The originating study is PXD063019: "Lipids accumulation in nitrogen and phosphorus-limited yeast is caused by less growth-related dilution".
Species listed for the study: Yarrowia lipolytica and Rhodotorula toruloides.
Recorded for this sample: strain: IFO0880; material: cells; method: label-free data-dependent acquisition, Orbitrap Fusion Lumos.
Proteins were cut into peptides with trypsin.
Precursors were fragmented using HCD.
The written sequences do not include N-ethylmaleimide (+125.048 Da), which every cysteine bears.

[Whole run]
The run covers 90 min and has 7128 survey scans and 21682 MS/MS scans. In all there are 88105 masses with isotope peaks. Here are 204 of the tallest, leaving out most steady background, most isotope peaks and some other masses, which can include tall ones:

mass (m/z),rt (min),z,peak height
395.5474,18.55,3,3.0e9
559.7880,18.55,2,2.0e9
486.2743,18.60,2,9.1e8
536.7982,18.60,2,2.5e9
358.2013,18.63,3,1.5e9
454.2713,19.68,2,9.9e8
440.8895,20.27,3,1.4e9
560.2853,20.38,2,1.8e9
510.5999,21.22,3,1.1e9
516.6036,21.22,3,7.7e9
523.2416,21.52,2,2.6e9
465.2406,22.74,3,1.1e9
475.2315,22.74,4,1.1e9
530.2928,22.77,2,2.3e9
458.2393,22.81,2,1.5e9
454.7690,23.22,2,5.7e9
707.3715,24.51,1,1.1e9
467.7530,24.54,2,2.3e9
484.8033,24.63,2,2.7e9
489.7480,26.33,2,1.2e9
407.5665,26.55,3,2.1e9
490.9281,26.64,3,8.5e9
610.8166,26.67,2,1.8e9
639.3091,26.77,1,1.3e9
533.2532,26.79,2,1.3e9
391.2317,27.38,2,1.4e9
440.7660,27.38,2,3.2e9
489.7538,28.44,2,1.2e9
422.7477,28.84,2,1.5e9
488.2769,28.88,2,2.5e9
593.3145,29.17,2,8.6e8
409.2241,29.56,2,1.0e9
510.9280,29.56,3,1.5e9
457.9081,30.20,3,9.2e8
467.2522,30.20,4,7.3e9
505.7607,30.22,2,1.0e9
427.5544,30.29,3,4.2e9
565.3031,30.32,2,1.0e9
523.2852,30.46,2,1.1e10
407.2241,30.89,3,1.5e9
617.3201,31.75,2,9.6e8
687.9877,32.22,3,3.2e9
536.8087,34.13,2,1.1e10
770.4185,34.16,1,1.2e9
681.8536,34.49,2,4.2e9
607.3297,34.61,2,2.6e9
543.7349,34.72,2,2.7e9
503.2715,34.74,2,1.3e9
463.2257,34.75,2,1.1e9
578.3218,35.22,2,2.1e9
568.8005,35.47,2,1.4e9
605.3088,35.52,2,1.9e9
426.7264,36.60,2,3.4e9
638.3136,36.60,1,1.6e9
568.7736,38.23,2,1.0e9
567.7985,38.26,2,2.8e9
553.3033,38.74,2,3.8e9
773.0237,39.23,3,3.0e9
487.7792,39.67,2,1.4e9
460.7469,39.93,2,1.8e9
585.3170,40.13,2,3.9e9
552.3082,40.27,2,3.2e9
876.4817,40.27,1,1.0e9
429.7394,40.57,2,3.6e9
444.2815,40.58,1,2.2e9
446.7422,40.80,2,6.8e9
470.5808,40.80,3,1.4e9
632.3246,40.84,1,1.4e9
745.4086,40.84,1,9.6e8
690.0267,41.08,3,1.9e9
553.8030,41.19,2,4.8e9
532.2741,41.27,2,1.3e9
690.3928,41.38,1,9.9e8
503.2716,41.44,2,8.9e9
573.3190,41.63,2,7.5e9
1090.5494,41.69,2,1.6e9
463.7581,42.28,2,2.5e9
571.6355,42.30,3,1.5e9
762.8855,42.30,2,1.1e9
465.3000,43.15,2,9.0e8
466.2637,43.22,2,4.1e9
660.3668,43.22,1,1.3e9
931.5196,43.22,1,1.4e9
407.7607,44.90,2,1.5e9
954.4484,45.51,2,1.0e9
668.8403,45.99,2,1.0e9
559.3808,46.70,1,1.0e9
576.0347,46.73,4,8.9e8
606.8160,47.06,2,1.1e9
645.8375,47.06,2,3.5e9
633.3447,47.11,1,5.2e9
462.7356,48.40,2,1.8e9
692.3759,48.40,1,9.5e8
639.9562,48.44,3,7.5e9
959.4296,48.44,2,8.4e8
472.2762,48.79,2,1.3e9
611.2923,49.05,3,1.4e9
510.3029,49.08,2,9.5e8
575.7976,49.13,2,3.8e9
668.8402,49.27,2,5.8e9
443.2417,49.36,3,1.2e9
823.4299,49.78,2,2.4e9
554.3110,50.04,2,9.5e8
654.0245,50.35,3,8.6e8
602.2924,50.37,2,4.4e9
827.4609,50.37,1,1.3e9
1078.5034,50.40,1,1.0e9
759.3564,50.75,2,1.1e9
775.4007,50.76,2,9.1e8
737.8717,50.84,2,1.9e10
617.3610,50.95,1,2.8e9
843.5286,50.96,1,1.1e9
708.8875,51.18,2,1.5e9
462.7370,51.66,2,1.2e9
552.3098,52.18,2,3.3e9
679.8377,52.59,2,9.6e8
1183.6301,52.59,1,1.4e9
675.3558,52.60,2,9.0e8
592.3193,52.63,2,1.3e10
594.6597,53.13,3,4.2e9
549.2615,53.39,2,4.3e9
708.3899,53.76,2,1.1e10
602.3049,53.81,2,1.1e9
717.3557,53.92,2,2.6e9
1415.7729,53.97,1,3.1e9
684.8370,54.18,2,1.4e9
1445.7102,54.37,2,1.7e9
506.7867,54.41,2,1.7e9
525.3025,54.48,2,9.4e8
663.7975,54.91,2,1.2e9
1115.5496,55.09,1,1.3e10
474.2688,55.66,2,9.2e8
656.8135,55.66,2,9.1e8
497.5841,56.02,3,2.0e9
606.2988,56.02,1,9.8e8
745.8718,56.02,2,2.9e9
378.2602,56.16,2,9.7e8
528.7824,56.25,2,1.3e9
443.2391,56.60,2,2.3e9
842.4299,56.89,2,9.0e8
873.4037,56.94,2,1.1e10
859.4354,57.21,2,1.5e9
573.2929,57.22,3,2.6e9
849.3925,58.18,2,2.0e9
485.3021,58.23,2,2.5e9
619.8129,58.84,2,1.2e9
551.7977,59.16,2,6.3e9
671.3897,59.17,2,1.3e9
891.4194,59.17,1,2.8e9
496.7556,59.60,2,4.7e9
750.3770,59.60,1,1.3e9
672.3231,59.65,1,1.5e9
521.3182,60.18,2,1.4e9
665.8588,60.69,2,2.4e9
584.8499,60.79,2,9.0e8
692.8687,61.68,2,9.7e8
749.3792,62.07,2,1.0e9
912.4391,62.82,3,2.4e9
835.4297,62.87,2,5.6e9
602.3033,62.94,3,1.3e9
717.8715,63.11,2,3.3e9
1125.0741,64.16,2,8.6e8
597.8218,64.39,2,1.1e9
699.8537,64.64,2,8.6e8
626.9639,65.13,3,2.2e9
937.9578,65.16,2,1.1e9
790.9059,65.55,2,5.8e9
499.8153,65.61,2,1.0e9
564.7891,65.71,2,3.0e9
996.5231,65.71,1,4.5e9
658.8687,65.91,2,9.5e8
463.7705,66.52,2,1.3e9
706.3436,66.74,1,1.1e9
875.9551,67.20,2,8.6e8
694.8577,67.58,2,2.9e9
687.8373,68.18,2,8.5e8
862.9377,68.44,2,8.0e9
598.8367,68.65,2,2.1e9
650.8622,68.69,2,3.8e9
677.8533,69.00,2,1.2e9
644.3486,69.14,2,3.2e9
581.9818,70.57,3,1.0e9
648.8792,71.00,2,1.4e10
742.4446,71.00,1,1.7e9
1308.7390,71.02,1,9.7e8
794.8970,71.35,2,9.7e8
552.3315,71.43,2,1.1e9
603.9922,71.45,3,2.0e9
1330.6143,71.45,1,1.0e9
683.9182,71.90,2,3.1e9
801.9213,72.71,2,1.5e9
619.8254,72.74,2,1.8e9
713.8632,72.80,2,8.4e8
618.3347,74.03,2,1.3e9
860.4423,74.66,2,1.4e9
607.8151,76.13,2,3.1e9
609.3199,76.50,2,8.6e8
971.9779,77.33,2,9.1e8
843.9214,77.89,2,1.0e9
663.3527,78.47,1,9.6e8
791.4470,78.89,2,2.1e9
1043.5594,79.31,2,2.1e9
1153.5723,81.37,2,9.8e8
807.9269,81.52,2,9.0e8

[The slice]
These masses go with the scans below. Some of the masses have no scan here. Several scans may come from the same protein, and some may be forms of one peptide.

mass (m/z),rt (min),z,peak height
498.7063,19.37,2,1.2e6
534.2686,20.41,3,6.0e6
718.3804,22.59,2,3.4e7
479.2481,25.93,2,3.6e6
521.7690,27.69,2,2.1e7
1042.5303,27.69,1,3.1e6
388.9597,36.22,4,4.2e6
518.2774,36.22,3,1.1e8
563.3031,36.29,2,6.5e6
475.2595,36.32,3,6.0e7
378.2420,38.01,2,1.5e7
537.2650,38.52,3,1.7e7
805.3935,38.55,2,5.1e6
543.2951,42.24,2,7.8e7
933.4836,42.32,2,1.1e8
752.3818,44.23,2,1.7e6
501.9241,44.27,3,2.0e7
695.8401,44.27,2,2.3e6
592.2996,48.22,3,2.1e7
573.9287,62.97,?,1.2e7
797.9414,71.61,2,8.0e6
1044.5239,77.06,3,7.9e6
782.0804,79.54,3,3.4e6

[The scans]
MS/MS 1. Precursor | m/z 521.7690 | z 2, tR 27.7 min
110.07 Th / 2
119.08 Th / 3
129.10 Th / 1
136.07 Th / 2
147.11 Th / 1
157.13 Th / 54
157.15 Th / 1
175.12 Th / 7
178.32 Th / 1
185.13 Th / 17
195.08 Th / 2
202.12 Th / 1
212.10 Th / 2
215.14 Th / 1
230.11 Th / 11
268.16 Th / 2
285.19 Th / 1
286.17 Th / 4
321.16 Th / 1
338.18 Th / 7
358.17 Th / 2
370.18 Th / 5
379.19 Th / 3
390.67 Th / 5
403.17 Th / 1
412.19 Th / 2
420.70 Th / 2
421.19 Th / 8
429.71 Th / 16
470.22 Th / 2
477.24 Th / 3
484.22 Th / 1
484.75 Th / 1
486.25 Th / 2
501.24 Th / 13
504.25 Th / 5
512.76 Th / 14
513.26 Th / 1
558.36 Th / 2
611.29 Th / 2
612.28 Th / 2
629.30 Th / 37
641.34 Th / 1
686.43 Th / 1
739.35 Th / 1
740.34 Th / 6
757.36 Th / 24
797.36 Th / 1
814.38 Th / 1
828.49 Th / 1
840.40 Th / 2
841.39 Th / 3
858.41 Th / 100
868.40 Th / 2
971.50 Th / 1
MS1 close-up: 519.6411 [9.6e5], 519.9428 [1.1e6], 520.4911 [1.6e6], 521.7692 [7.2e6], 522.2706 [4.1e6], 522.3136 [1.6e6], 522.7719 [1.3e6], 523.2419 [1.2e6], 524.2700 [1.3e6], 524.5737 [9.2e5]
Peptide: AITQQYYR
Probability: 99%
Other contenders: none found
From: DNA replication licensing factor MCM6 (AAT19DRAFT_16051, A0A2T0A5L5)
Peak identities:
136.07,imm Y
157.13,a2
175.12,y1
185.13,b2
202.12,int(TQ-CO)
212.10,int(TQ-H2O)
215.14,int(IT)
230.11,int(TQ)
268.16,b3-H2O
286.17,b3
321.16,y2-NH3
338.18,y2
358.17,int(TQQ)
379.19,y5 2+
420.70,y6-H2O 2+
421.19,y6-NH3 2+
429.71,y6 2+
477.24,y7-H2O 2+
484.22,y3-NH3
486.25,y7 2+
501.24,y3
512.76,parent-H2O 2+
513.26,parent-NH3 2+
611.29,y4-H2O
612.28,y4-NH3
629.30,y4
740.34,y5-NH3
757.36,y5
840.40,y6-H2O
841.39,y6-NH3
858.41,y6
971.50,y7

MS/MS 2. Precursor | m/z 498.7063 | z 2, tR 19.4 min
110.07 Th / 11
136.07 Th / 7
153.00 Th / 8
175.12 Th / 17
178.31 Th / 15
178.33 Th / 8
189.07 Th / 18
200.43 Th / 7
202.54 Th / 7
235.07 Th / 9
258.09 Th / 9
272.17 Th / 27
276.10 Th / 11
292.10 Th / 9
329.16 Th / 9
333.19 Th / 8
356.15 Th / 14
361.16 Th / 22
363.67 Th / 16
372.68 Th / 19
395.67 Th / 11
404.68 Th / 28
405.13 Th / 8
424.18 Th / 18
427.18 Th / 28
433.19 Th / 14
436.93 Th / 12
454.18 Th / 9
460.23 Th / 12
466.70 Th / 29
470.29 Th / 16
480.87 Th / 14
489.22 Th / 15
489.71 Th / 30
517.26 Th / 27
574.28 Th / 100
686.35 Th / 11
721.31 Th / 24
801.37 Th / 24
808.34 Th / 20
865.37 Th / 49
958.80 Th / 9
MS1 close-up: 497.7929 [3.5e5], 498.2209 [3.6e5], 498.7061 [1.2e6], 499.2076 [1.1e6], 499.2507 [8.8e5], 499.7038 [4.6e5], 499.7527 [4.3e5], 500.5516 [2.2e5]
Peptide: MGSM[Oxidation]GGGMPR
Probability: 99%
Other contenders: none found
From: J domain-containing protein (AAT19DRAFT_11981, A0A2T0AEZ5)
Peak identities:
175.12,y1
189.07,b2
235.07,int(SM[Oxidation])
258.09,b3-H2O
272.17,y2
276.10,b3
292.10,int(GSM[Oxidation])
329.16,y7-CH4SO 2+
361.16,y7 2+
372.68,y8-CH4SO 2+
395.67,y8-H2O 2+
404.68,y8 2+
405.13,b4-H2O
424.18,y9-H2O 2+
433.19,y9 2+
460.23,y4
466.70,parent-CH4SO 2+
489.71,parent-H2O 2+
517.26,y5
574.28,y6
721.31,y7
801.37,y9-CH4SO
808.34,y8
865.37,y9

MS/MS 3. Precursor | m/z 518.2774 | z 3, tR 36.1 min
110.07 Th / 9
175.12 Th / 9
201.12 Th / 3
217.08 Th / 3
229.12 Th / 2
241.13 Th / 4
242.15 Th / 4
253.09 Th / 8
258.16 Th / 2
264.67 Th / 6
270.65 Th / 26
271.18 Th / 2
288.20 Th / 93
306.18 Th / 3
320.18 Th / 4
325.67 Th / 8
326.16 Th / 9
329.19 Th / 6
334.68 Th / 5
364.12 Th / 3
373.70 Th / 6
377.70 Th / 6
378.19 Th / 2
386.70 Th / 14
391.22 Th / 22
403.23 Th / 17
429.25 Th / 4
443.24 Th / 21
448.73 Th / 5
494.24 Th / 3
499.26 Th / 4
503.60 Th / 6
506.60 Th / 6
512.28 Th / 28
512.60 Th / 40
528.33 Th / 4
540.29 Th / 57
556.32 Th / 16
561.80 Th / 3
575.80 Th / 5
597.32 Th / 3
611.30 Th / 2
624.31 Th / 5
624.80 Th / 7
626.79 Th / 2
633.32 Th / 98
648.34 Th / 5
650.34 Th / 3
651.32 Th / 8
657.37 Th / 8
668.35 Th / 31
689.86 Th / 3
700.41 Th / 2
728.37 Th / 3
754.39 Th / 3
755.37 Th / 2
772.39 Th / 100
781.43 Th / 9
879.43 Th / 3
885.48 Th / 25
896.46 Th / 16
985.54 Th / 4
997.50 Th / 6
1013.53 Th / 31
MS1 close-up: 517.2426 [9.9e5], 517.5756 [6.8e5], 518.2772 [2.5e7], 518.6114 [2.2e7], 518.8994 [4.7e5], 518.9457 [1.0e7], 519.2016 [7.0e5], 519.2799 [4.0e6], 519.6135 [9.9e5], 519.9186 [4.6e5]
Peptide: TRGQLTDLQHDIR
Probability: 99%
Other contenders: none found
From: Large ribosomal subunit protein mL49 (FGENESH: predicted gene_5.100, A0A0K3CAB0)
Peak identities:
110.07,imm H
175.12,y1
201.12,int(DL-CO)
217.08,int(TD)
229.12,int(DL)
241.13,b2-NH3
242.15,int(QL)
253.09,int(HD)
258.16,b2
270.65,y4 2+
271.18,y2-NH3
288.20,y2
320.18,b6-H2O 2+
325.67,y5-H2O 2+
326.16,y5-NH3 2+
329.19,b6 2+
334.68,y5 2+
377.70,b7-H2O 2+
378.19,b7-NH3 2+
386.70,b7 2+
391.22,y6 2+
403.23,y3
443.24,b4
448.73,y7 2+
494.24,int(DLQH)
499.26,y8 2+
512.28,parent-H2O 3+
512.60,parent-NH3 3+
528.33,a5
540.29,y4
556.32,b5
575.80,b10 2+
624.31,b11-H2O 2+
624.80,b11-NH3 2+
633.32,b11 2+
648.34,y11 2+
650.34,y5-H2O
651.32,y5-NH3
657.37,b6
668.35,y5
689.86,b12 2+
754.39,b7-H2O
755.37,b7-NH3
772.39,b7
781.43,y6
879.43,y7-NH3
885.48,b8
896.46,y7
985.54,a9
997.50,y8
1013.53,b9

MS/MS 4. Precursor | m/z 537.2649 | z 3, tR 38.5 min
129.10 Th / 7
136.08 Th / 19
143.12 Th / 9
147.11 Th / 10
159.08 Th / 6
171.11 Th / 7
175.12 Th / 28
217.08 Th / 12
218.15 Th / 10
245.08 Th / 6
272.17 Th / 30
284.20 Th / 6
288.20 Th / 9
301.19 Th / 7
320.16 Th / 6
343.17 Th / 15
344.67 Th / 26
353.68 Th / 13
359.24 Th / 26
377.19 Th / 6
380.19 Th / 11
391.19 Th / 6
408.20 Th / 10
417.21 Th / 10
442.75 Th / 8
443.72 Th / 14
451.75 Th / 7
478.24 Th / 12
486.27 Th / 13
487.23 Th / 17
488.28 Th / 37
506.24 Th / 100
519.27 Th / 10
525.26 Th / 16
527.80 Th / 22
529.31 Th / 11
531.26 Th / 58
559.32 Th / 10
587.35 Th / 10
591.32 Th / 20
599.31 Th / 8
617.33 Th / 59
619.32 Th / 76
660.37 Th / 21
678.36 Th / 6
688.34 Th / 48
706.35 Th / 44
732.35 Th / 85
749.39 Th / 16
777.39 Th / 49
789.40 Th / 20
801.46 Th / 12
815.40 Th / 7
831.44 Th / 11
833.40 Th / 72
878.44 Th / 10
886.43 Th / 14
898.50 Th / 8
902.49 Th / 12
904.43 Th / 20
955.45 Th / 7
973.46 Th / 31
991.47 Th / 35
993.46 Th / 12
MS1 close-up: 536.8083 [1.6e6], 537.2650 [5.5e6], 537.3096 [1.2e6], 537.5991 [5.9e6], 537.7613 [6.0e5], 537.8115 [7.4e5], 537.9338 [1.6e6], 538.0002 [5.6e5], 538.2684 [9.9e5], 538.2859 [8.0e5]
Peptide: RGEYISATDEEALR
Probability: 99%
Other contenders: none found
From: Tryptophan synthase (FGENESH: predicted gene_1.799, A0A0K3C7V9)
Peak identities:
136.08,imm Y
159.08,int(SA)
175.12,y1
217.08,int(TD)
245.08,int(DE)
288.20,y2
343.17,b3
344.67,b6-H2O 2+
353.68,b6 2+
359.24,y3
380.19,b7-H2O 2+
408.20,y7-H2O 2+
417.21,y7 2+
443.72,y8-H2O 2+
478.24,a4
487.23,y9-H2O 2+
488.28,y4
506.24,b4
531.26,parent-H2O 3+
591.32,a5
599.31,y5-H2O
617.33,y5
619.32,b5
678.36,a6
688.34,b6-H2O
706.35,b6
732.35,y6
749.39,a7
777.39,b7
815.40,y7-H2O
833.40,y7
878.44,b8
886.43,y8-H2O
904.43,y8
973.46,y9-H2O
991.47,y9
993.46,b9
Looks chimeric with: GLLETGVQQK (2+, m/z 536.80): y1 147.11, b2 171.11, b3 284.20, y5 559.32, y6 660.37, y8 902.49

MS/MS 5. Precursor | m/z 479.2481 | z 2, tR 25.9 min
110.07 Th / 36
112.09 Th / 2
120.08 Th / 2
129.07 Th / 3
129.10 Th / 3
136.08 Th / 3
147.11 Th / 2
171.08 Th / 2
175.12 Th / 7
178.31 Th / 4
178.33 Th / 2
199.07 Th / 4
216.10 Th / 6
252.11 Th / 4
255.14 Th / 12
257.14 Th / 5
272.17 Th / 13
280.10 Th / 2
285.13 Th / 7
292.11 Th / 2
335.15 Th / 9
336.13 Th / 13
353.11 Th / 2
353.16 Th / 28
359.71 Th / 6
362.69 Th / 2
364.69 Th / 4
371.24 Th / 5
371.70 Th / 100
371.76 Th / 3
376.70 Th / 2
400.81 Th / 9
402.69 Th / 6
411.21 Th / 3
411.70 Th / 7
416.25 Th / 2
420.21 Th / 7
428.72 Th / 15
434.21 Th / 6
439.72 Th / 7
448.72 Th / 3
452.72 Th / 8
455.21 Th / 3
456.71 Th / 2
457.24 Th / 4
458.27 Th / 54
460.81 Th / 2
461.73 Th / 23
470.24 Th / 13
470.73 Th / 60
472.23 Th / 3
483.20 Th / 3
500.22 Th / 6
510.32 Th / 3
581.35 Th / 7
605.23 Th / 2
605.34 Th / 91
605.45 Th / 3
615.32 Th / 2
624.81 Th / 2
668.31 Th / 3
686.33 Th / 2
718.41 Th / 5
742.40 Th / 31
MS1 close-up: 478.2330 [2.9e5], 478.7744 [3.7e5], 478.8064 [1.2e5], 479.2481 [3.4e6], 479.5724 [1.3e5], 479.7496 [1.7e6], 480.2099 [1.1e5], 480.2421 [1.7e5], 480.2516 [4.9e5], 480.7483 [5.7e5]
Peptide: TNHFSVPR
Probability: 99%
Other contenders: none found
From: J domain-containing protein (AAT19DRAFT_11981, A0A2T0AEZ5)
Peak identities:
110.07,imm H
112.09,imm R-NH3
120.08,imm F
175.12,y1
199.07,b2-NH3
216.10,b2
252.11,int(NH)
255.14,y2-NH3
257.14,int(HF-CO)
272.17,y2
285.13,int(HF)
335.15,b3-H2O
336.13,b3-NH3
353.16,b3
362.69,y6-H2O 2+
371.24,y3
371.70,y6 2+
420.21,y7-NH3 2+
428.72,y7 2+
458.27,y4
470.24,parent-H2O 2+
470.73,parent-NH3 2+
472.23,a4
483.20,b4-NH3
500.22,b4
605.34,y5
668.31,b6-H2O
686.33,b6
742.40,y6

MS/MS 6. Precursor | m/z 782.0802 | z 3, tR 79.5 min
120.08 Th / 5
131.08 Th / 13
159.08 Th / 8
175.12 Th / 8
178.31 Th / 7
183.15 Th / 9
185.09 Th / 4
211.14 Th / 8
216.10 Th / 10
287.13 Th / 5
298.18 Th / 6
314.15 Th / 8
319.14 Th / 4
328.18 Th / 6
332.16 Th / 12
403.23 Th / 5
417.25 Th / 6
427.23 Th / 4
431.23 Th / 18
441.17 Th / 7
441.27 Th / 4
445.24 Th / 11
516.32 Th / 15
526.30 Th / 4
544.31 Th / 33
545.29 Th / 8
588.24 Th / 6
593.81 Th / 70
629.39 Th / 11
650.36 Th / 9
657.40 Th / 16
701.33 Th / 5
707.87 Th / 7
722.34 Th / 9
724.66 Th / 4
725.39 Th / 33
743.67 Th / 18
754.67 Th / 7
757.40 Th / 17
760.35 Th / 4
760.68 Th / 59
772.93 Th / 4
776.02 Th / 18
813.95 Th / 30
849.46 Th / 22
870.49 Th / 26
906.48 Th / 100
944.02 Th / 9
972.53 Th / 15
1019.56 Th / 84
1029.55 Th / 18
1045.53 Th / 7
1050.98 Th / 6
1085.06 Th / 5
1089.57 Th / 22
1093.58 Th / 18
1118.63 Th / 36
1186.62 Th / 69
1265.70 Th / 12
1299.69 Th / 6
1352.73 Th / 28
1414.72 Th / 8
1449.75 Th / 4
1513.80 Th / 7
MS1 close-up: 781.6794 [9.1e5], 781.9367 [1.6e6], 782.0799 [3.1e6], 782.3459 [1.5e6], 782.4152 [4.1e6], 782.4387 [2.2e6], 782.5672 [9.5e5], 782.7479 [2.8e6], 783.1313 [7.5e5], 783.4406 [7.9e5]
Peptide: SAGANGFIIVDLPPEEAVNFRK
Probability: 99%
Other contenders: none found
From: Tryptophan synthase (FGENESH: predicted gene_1.799, A0A0K3C7V9)
Peak identities:
120.08,imm F
131.08,a2
159.08,b2
183.15,int(LP-CO)
211.14,int(LP)
216.10,b3
287.13,b4
314.15,int(AGAN)
319.14,int(NGF)
328.18,int(IVD)
441.17,b6-NH3
545.29,y9 2+
588.24,b7-NH3
593.81,y10 2+
650.36,y11 2+
701.33,b8-NH3
707.87,y12 2+
757.40,y13 2+
813.95,y14 2+
870.49,y15 2+
944.02,y16 2+
972.53,y17 2+
1029.55,y18 2+
1045.53,b11
1085.06,y20-NH3 2+
1089.57,y9
1093.58,y20 2+
1186.62,y10
1299.69,y11
1352.73,b14
1414.72,y12
1513.80,y13

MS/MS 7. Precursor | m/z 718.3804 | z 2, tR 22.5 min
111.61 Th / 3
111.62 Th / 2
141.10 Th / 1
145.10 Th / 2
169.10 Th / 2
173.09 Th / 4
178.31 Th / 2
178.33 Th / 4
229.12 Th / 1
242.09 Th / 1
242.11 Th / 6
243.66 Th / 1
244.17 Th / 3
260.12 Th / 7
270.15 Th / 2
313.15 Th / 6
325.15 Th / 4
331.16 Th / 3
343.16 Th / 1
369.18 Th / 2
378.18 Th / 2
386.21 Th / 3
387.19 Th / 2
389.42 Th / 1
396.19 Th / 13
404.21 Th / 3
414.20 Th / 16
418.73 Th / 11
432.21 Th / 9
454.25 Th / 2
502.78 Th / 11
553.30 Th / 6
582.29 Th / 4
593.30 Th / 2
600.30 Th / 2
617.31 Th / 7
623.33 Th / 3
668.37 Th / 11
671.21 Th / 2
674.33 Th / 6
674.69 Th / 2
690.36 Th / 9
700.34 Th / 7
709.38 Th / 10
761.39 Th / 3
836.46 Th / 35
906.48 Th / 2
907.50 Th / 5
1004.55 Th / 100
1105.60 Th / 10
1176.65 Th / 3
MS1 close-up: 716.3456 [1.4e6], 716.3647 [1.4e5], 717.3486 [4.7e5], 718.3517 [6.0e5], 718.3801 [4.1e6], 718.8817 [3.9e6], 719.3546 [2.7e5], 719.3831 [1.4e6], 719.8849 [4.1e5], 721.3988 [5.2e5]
Peptide: TASATPAPAPAQQPK
Probability: 99%
Other contenders: none found
From: DNA replication licensing factor MCM6 (AAT19DRAFT_16051, A0A2T0A5L5)
Peak identities:
141.10,int(PA-CO)
145.10,a2
169.10,int(PA)
173.09,b2
242.11,b3-H2O
244.17,y2
260.12,b3
270.15,int(ATP)
313.15,b4-H2O
331.16,b4
404.21,a5
414.20,b5-H2O
418.73,y8 2+
432.21,b5
454.25,y9 2+
502.78,y10 2+
553.30,y11 2+
582.29,b7-H2O
593.30,int(PAPAQQ)
600.30,b7
623.33,y13-H2O 2+
668.37,y6
709.38,parent-H2O 2+
836.46,y8
907.50,y9
1004.55,y10
1105.60,y11

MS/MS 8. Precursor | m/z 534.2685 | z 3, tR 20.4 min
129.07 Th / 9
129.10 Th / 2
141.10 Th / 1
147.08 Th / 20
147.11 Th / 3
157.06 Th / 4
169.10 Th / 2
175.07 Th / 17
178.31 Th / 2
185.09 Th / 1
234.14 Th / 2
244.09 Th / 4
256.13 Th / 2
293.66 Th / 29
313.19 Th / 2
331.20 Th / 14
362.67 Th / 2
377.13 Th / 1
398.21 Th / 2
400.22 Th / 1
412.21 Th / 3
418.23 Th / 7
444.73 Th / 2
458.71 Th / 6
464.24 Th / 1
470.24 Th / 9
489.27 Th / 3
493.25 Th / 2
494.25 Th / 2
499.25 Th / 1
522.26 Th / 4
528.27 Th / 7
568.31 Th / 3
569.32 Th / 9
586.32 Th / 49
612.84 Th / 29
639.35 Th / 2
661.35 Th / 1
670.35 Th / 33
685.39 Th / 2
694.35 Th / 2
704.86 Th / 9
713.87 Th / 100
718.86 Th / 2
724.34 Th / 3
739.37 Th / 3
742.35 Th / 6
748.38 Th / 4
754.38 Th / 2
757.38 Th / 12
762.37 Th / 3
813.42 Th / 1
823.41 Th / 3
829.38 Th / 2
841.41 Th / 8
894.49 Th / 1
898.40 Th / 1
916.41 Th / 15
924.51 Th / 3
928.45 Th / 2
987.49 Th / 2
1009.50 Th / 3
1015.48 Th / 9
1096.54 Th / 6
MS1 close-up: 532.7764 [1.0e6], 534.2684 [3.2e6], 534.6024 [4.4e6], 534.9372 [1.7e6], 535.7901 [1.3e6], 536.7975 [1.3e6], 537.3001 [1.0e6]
Peptide: SSSDSGRPAAVPASPSK
Probability: 99%
Other contenders: none found
From: BY PROTMAP: gi|647398622|emb|CDR42689.1| RHTO0S07e03004g1_1 [Rhodosporidium toruloides] (FGENESH: predicted gene_7.68, A0A0K3CGW3)
Peak identities:
129.10,y1-H2O
141.10,int(PA-CO)
147.08,a2
147.11,y1
157.06,b2-H2O
169.10,int(PA)
175.07,b2
185.09,int(SP)
234.14,y2
244.09,b3-H2O
256.13,int(PAS)
293.66,y6 2+
313.19,y3-H2O
331.20,y3
377.13,b4
400.22,y4-H2O
418.23,y4
458.71,b10 2+
489.27,y5
528.27,parent-H2O 3+
568.31,y6-H2O
569.32,y12 2+
586.32,y6
612.84,y13 2+
661.35,y14-H2O 2+
670.35,y14 2+
685.39,y7
704.86,y15-H2O 2+
713.87,y15 2+
748.38,y16-H2O 2+
757.38,y16 2+
898.40,b10-H2O
916.41,b10
924.51,y10
987.49,a11
1015.48,b11

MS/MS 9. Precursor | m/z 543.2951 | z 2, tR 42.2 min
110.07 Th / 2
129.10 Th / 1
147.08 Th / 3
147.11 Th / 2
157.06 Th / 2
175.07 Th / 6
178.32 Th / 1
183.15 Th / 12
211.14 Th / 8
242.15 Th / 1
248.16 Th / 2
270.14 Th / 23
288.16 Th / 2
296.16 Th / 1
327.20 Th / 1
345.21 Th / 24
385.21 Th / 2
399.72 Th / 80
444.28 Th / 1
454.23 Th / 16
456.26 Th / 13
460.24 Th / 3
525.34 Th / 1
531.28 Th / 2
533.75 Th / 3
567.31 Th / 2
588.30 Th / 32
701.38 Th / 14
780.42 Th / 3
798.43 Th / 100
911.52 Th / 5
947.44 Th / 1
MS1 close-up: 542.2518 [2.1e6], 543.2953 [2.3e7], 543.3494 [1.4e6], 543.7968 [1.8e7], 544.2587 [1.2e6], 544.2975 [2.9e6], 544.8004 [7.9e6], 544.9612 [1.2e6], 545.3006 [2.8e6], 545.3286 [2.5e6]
Peptide: SSLPIGADPTK
Probability: 99%
Other contenders: none found
From: BY PROTMAP: gi|647399587|emb|CDR44466.1| RHTO0S09e04632g1_1 [Rhodosporidium toruloides] (FGENESH: predicted gene_11.156, A0A0K3CJG4)
Peak identities:
129.10,y1-H2O
147.08,a2
147.11,y1
157.06,b2-H2O
175.07,b2
183.15,int(LP-CO)
211.14,int(LP)
242.15,int(IGA)
248.16,y2
270.14,b3-H2O
288.16,b3
327.20,y3-H2O
345.21,y3
385.21,b4
399.72,y8 2+
454.23,int(PIGAD)
456.26,y9 2+
460.24,y4
531.28,y5
588.30,y6
701.38,y7
780.42,y8-H2O
798.43,y8
911.52,y9

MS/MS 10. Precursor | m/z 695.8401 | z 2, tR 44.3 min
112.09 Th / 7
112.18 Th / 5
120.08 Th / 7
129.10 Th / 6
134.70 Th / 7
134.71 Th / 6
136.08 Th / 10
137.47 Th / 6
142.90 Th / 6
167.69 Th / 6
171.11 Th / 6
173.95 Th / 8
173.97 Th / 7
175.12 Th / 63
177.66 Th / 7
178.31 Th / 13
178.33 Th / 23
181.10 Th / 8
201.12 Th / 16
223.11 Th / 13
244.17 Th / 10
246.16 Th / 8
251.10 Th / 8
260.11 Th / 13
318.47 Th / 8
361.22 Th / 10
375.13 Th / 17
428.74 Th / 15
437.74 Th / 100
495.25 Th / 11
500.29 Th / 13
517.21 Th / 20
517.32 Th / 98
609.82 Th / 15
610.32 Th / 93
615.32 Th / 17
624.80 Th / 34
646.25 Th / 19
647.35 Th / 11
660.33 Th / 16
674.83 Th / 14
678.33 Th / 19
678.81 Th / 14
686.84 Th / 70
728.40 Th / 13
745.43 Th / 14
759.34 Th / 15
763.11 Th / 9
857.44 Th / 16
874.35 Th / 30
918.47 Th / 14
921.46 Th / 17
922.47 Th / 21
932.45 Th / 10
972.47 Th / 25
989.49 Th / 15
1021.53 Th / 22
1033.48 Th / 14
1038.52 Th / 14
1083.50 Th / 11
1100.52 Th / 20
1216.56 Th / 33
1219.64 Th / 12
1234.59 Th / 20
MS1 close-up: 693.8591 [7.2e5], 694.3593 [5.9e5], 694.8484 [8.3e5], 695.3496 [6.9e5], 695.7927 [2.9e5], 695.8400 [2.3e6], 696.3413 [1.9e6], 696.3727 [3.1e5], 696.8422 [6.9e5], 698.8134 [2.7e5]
Peptide: AAMQDELDSVRR
Probability: 99%
Other contenders: none found
From: BY PROTMAP: gi|647398622|emb|CDR42689.1| RHTO0S07e03004g1_1 [Rhodosporidium toruloides] (FGENESH: predicted gene_7.68, A0A0K3CGW3)
Peak identities:
112.09,imm R-NH3
175.12,y1
260.11,int(MQ)
375.13,int(MQD)
428.74,y7-H2O 2+
437.74,y7 2+
495.25,y8 2+
500.29,y4-NH3
517.21,b5
517.32,y4
615.32,y5-NH3
624.80,y10 2+
646.25,b6
660.33,y11 2+
686.84,parent-H2O 2+
728.40,y6-NH3
745.43,y6
759.34,b7
857.44,y7-NH3
874.35,b8
972.47,y8-NH3
989.49,y8
1100.52,y9-NH3
1216.56,b11

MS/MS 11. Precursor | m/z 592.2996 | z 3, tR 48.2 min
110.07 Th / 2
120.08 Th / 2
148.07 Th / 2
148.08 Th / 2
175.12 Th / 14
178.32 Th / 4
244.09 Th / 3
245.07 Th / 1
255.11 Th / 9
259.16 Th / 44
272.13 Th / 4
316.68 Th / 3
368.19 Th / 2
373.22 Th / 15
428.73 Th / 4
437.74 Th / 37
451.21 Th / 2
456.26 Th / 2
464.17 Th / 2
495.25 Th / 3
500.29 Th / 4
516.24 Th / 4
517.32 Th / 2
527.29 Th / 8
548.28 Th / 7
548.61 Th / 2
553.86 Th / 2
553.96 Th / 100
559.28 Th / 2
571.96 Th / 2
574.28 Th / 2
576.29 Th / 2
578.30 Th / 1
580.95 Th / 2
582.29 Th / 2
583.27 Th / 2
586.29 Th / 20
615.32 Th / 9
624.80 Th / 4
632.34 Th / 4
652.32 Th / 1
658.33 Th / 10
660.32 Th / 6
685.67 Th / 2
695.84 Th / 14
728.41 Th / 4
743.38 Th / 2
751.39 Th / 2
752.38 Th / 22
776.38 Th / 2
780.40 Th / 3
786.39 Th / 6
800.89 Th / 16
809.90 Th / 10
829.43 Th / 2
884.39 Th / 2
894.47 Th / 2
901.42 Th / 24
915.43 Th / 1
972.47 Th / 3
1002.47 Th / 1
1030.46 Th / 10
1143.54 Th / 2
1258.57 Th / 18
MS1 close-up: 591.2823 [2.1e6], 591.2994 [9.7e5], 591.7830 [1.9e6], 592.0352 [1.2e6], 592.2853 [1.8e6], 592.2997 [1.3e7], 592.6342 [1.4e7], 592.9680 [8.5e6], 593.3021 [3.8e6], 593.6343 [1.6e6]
Compared with scan 10, this peptide measures about 384.21 Da heavier. The peaks in common include that scan's y1, y4, y7 2+, y8 2+, y10 2+ and y11 2+. Shifted by that mass: that scan's b5 to 901.42 (b8 here), b6 to 1030.46 (b9 here), b7 to 1143.54 (b10 here), b8 to 1258.57 (b11 here).
Peptide: DRIAAMQDELDSVRR
Probability: 99%
Other contenders: none found
From: BY PROTMAP: gi|647398622|emb|CDR42689.1| RHTO0S07e03004g1_1 [Rhodosporidium toruloides] (FGENESH: predicted gene_7.68, A0A0K3CGW3)
Peak identities:
175.12,y1
244.09,int(QD)
245.07,int(DE)
255.11,b2-NH3
259.16,y4 2+
272.13,b2
316.68,y5 2+
368.19,b3-NH3
373.22,y6 2+
428.73,y7-H2O 2+
437.74,y7 2+
451.21,b8 2+
456.26,b4
495.25,y8 2+
500.29,y4-NH3
517.32,y4
527.29,b5
553.96,y14 3+
559.28,y9 2+
586.29,parent-H2O 3+
615.32,y5-NH3
624.80,y10 2+
632.34,y5
658.33,b6
660.32,y11 2+
695.84,y12 2+
728.41,y6-NH3
743.38,y13-H2O 2+
752.38,y13 2+
786.39,b7
800.89,b14 2+
884.39,b8-NH3
901.42,b8
972.47,y8-NH3
1002.47,a9
1030.46,b9
1143.54,b10
1258.57,b11

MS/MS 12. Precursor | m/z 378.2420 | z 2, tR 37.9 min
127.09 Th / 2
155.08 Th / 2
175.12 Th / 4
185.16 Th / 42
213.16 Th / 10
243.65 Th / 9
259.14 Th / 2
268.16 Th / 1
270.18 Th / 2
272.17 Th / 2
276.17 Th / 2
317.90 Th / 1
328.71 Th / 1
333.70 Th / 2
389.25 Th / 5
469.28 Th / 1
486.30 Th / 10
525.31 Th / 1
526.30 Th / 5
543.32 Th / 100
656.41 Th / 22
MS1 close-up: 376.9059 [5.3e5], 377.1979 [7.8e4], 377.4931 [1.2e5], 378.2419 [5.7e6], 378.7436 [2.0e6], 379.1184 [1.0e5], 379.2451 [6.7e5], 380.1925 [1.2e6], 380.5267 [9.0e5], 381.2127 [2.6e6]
Peptide: VLGPLTR
Probability: 99%
Other contenders: none found
From: Peptidyl-tRNA hydrolase-domain containing protein (AAT19DRAFT_14397, A0A2T0ABL1)
Peak identities:
127.09,int(GP-CO)
155.08,int(GP)
175.12,y1
185.16,a2
213.16,b2
243.65,y4 2+
259.14,y2-NH3
268.16,int(LGP)
270.18,b3
272.17,y5 2+
276.17,y2
328.71,y6 2+
389.25,y3
469.28,y4-NH3
486.30,y4
525.31,y5-H2O
526.30,y5-NH3
543.32,y5
656.41,y6

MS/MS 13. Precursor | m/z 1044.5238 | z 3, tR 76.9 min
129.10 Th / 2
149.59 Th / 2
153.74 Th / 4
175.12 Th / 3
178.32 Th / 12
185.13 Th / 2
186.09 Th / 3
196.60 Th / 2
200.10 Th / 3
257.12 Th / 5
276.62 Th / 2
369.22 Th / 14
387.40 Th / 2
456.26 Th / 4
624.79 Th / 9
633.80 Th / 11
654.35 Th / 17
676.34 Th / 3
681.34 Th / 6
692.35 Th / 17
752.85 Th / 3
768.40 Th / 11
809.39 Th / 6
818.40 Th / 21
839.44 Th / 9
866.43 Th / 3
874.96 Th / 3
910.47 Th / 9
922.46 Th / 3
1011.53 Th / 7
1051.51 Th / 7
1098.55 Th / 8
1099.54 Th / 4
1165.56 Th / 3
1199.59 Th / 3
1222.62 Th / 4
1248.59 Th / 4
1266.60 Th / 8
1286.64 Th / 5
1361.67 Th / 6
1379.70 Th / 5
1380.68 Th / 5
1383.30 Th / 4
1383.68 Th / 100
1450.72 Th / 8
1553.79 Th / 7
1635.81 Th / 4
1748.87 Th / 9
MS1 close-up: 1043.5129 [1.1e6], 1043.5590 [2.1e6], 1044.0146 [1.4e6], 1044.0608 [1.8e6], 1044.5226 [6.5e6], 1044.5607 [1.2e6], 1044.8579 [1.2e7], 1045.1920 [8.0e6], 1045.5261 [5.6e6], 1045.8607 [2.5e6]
Peptide: LNESLHDLENTLAQGLPSTSTAANPTSPPR
Probability: 99%
Other contenders: none found
From: BY PROTMAP: gi|647398622|emb|CDR42689.1| RHTO0S07e03004g1_1 [Rhodosporidium toruloides] (FGENESH: predicted gene_7.68, A0A0K3CGW3)
Peak identities:
175.12,y1
185.13,int(LA)
186.09,int(QG)
200.10,int(AQ)
257.12,int(AQG)
369.22,y3
456.26,y4
624.79,b11-H2O 2+
633.80,b11 2+
654.35,y6
676.34,b6-H2O
681.34,b12-H2O 2+
692.35,y14 2+
768.40,y7
809.39,b7
818.40,b15 2+
839.44,y8
866.43,b16-NH3 2+
910.47,y9
922.46,b8
1011.53,y10
1051.51,b9
1098.55,y11
1165.56,b10
1199.59,y12
1248.59,b11-H2O
1266.60,b11
1286.64,y13
1361.67,b12-H2O
1383.68,y14
1450.72,b13
1553.79,y16
1635.81,b15
1748.87,b16

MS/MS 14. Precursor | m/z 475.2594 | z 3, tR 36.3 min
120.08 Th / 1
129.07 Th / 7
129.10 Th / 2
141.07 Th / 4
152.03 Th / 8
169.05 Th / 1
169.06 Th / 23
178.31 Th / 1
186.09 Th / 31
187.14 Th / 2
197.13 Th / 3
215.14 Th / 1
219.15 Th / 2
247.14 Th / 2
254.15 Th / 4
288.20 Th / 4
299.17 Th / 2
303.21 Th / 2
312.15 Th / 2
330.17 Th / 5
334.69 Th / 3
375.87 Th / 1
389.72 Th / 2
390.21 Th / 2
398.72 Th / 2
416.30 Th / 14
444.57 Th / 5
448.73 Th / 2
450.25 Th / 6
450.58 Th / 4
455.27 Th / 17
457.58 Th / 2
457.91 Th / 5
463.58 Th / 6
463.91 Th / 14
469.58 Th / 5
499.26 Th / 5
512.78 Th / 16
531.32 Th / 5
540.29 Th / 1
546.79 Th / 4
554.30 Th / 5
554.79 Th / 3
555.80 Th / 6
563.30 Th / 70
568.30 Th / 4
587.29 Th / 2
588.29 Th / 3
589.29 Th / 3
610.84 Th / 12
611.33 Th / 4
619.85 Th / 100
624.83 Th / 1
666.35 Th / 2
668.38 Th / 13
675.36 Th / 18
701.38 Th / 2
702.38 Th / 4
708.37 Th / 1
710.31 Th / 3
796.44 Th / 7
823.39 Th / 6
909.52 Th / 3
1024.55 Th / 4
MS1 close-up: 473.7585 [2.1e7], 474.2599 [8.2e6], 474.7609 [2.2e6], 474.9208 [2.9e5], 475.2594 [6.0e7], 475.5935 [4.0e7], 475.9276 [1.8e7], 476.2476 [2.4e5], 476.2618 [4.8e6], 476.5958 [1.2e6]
Peptide: GQLTDLQHDIRK
Probability: 99%
Other contenders: none found
From: Large ribosomal subunit protein mL49 (FGENESH: predicted gene_5.100, A0A0K3CAB0)
Peak identities:
129.10,y1-H2O
169.06,b2-NH3
186.09,b2
187.14,int(LT-CO)
197.13,int(LT-H2O)
215.14,int(LT)
299.17,b3
303.21,y2
312.15,int(LTD-H2O)
330.17,int(LTD)
334.69,y5 2+
375.87,y9 3+
389.72,y6-H2O 2+
390.21,y6-NH3 2+
398.72,y6 2+
416.30,y3
455.27,y7 2+
469.58,parent-NH3 3+
512.78,y8 2+
531.32,y4
554.30,y9-H2O 2+
554.79,y9-NH3 2+
563.30,y9 2+
610.84,y10-H2O 2+
611.33,y10-NH3 2+
619.85,y10 2+
668.38,y5
675.36,y11-NH3 2+
796.44,y6
909.52,y7
1024.55,y8

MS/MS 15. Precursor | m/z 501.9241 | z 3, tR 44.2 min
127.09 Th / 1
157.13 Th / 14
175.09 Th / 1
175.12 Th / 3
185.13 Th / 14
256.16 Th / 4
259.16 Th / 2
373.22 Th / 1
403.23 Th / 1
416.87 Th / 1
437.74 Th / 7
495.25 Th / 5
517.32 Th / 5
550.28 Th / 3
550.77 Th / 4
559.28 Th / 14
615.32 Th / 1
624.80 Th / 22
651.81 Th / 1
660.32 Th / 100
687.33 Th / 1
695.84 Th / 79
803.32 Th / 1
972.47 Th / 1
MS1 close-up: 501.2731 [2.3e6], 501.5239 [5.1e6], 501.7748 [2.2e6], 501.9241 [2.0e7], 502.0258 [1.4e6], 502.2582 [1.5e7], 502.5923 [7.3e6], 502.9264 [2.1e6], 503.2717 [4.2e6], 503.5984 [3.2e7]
Against scan 10, the neutral mass is about 113.08 Da heavier. The two peak together, so the shorter may have broken off the longer in the ion source. The peaks in common include scan 10's y1, y4, y7 2+, y8 2+, y10 2+ and y11 2+.
Peptide: IAAMQDELDSVRR
Probability: 99%
Other contenders: none found
From: BY PROTMAP: gi|647398622|emb|CDR42689.1| RHTO0S07e03004g1_1 [Rhodosporidium toruloides] (FGENESH: predicted gene_7.68, A0A0K3CGW3)
Peak identities:
157.13,a2
175.12,y1
185.13,b2
256.16,b3
259.16,y4 2+
373.22,y6 2+
416.87,y10 3+
437.74,y7 2+
495.25,y8 2+
517.32,y4
550.28,y9-H2O 2+
550.77,y9-NH3 2+
559.28,y9 2+
615.32,y5-NH3
624.80,y10 2+
651.81,y11-NH3 2+
660.32,y11 2+
687.33,y12-NH3 2+
695.84,y12 2+
972.47,y8-NH3

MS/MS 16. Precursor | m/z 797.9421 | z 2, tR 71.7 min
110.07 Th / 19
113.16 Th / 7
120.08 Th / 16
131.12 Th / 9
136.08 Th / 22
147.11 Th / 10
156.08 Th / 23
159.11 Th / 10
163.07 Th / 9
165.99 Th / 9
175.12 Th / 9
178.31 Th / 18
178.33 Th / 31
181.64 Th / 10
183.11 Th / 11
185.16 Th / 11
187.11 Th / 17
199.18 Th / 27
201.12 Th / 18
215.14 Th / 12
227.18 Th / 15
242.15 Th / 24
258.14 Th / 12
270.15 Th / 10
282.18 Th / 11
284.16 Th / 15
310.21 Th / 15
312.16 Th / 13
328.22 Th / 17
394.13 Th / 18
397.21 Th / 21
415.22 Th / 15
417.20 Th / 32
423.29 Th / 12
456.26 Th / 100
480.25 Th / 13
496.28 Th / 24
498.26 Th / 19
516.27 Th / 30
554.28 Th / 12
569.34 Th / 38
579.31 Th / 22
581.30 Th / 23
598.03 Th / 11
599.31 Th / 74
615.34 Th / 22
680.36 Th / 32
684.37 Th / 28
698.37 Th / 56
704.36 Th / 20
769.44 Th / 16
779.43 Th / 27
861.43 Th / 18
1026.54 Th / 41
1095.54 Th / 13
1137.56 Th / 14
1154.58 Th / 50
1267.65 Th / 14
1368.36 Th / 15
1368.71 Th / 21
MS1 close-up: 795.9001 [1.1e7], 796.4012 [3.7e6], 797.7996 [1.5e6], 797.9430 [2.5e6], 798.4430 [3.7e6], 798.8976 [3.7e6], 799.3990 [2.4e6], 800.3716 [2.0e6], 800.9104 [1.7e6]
Peptide: LLTLQDNLDLPPSR
Probability: 99%
Other contenders: none found
From: Peptidyl-tRNA hydrolase-domain containing protein (AAT19DRAFT_14397, A0A2T0ABL1)
Peak identities:
175.12,y1
199.18,a2
227.18,b2
310.21,b3-H2O
328.22,b3
423.29,b4-H2O
456.26,y4
569.34,y5
684.37,y6
779.43,y7-H2O
1026.54,b9
1137.56,y10-NH3
1154.58,y10
1267.65,y11
1368.71,y12

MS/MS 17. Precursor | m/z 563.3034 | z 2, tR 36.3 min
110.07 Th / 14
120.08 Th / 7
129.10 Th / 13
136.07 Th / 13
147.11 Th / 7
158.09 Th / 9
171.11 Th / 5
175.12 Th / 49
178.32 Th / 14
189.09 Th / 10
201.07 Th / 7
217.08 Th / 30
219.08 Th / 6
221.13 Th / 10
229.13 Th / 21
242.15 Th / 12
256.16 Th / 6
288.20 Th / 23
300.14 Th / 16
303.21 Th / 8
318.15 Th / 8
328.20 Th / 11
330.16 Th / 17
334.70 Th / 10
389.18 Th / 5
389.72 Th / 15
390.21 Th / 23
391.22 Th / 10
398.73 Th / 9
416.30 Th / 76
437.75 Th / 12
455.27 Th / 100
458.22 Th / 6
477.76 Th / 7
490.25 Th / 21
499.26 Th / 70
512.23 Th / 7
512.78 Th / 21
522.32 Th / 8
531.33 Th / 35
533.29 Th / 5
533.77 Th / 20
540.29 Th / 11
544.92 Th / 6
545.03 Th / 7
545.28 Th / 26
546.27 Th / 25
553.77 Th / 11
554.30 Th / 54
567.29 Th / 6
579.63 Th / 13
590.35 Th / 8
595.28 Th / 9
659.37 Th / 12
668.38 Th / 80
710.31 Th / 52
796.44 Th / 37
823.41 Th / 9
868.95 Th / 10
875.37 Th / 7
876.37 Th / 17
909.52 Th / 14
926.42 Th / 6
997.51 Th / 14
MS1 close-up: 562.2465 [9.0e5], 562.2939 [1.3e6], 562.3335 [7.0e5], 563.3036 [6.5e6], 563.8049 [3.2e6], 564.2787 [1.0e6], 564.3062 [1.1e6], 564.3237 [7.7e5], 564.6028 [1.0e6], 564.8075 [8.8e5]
Compared with scan 14, the neutral mass is about 298.16 Da lighter. Recurring here: scan 14's y4, y5, y5 2+, y6, y6 2+, y7, y7 2+ and y8 2+.
Peptide: TDLQHDIRK
Probability: 99%
Other contenders: none found
From: Large ribosomal subunit protein mL49 (FGENESH: predicted gene_5.100, A0A0K3CAB0)
Peak identities:
110.07,imm H
129.10,y1-H2O
147.11,y1
189.09,a2
217.08,b2
242.15,int(LQ)
303.21,y2
330.16,b3
334.70,y5 2+
389.72,y6-H2O 2+
390.21,y6-NH3 2+
398.73,y6 2+
416.30,y3
455.27,y7 2+
458.22,b4
490.25,b8 2+
512.78,y8 2+
531.33,y4
554.30,parent-H2O 2+
595.28,b5
668.38,y5
710.31,b6
796.44,y6
909.52,y7

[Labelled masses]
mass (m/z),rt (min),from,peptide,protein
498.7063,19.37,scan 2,MGSM[Oxidation]GGGMPR,J domain-containing protein (A0A2T0AEZ5)
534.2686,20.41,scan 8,SSSDSGRPAAVPASPSK,BY PROTMAP: gi|647398622|emb|CDR42689.1| RHTO0S07e03004g1_1 [Rhodosporidium toruloides] (A0A0K3CGW3)
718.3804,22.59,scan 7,TASATPAPAPAQQPK,DNA replication licensing factor MCM6 (A0A2T0A5L5)
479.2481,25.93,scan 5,TNHFSVPR,J domain-containing protein (A0A2T0AEZ5)
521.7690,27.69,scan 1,AITQQYYR,DNA replication licensing factor MCM6 (A0A2T0A5L5)
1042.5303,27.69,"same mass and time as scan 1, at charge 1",AITQQYYR,DNA replication licensing factor MCM6 (A0A2T0A5L5)
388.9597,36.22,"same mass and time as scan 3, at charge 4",TRGQLTDLQHDIR,Large ribosomal subunit protein mL49 (A0A0K3CAB0)
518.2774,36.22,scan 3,TRGQLTDLQHDIR,Large ribosomal subunit protein mL49 (A0A0K3CAB0)
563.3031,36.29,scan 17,TDLQHDIRK,Large ribosomal subunit protein mL49 (A0A0K3CAB0)
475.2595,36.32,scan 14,GQLTDLQHDIRK,Large ribosomal subunit protein mL49 (A0A0K3CAB0)
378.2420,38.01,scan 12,VLGPLTR,Peptidyl-tRNA hydrolase-domain containing protein (A0A2T0ABL1)
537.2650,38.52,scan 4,RGEYISATDEEALR,Tryptophan synthase (A0A0K3C7V9)
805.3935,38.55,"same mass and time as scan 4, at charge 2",RGEYISATDEEALR,Tryptophan synthase (A0A0K3C7V9)
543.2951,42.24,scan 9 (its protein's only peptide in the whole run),SSLPIGADPTK,BY PROTMAP: gi|647399587|emb|CDR44466.1| RHTO0S09e04632g1_1 [Rhodosporidium toruloides] (A0A0K3CJG4) (rests on one peptide)
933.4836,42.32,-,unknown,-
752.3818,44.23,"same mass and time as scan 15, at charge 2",IAAMQDELDSVRR,BY PROTMAP: gi|647398622|emb|CDR42689.1| RHTO0S07e03004g1_1 [Rhodosporidium toruloides] (A0A0K3CGW3)
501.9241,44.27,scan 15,IAAMQDELDSVRR,BY PROTMAP: gi|647398622|emb|CDR42689.1| RHTO0S07e03004g1_1 [Rhodosporidium toruloides] (A0A0K3CGW3)
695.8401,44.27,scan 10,AAMQDELDSVRR,BY PROTMAP: gi|647398622|emb|CDR42689.1| RHTO0S07e03004g1_1 [Rhodosporidium toruloides] (A0A0K3CGW3)
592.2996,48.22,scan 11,DRIAAMQDELDSVRR,BY PROTMAP: gi|647398622|emb|CDR42689.1| RHTO0S07e03004g1_1 [Rhodosporidium toruloides] (A0A0K3CGW3)
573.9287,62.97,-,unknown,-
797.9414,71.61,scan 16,LLTLQDNLDLPPSR,Peptidyl-tRNA hydrolase-domain containing protein (A0A2T0ABL1)
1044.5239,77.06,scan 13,LNESLHDLENTLAQGLPSTSTAANPTSPPR,BY PROTMAP: gi|647398622|emb|CDR42689.1| RHTO0S07e03004g1_1 [Rhodosporidium toruloides] (A0A0K3CGW3)
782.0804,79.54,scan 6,SAGANGFIIVDLPPEEAVNFRK,Tryptophan synthase (A0A0K3C7V9)

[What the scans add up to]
- Scans 1 and 7: 2 peptides of DNA replication licensing factor MCM6 (AAT19DRAFT_16051, A0A2T0A5L5). These scans cover residues 141-148 and 788-802 of its 917 residues.
- Scans 2 and 5: 2 peptides of J domain-containing protein (AAT19DRAFT_11981, A0A2T0AEZ5). These scans cover residues 274-283 and 335-342 of its 498 residues.
- Scans 3, 14 and 17: 3 peptides of Large ribosomal subunit protein mL49 (FGENESH: predicted gene_5.100, A0A0K3CAB0). These scans cover residues 108-121 of its 156 residues.
- Scans 4 and 6: 2 peptides of Tryptophan synthase (FGENESH: predicted gene_1.799, A0A0K3C7V9). These scans cover residues 121-142 and 614-627 of its 704 residues.
- Scans 8, 10, 11, 13 and 15: 5 peptides of BY PROTMAP: gi|647398622|emb|CDR42689.1| RHTO0S07e03004g1_1 [Rhodosporidium toruloides] (FGENESH: predicted gene_7.68, A0A0K3CGW3). These scans cover residues 14-43, 134-150 and 906-920 of its 1214 residues.
- Scans 12 and 16: 2 peptides of Peptidyl-tRNA hydrolase-domain containing protein (AAT19DRAFT_14397, A0A2T0ABL1). These scans cover residues 173-186 and 233-239 of its 274 residues.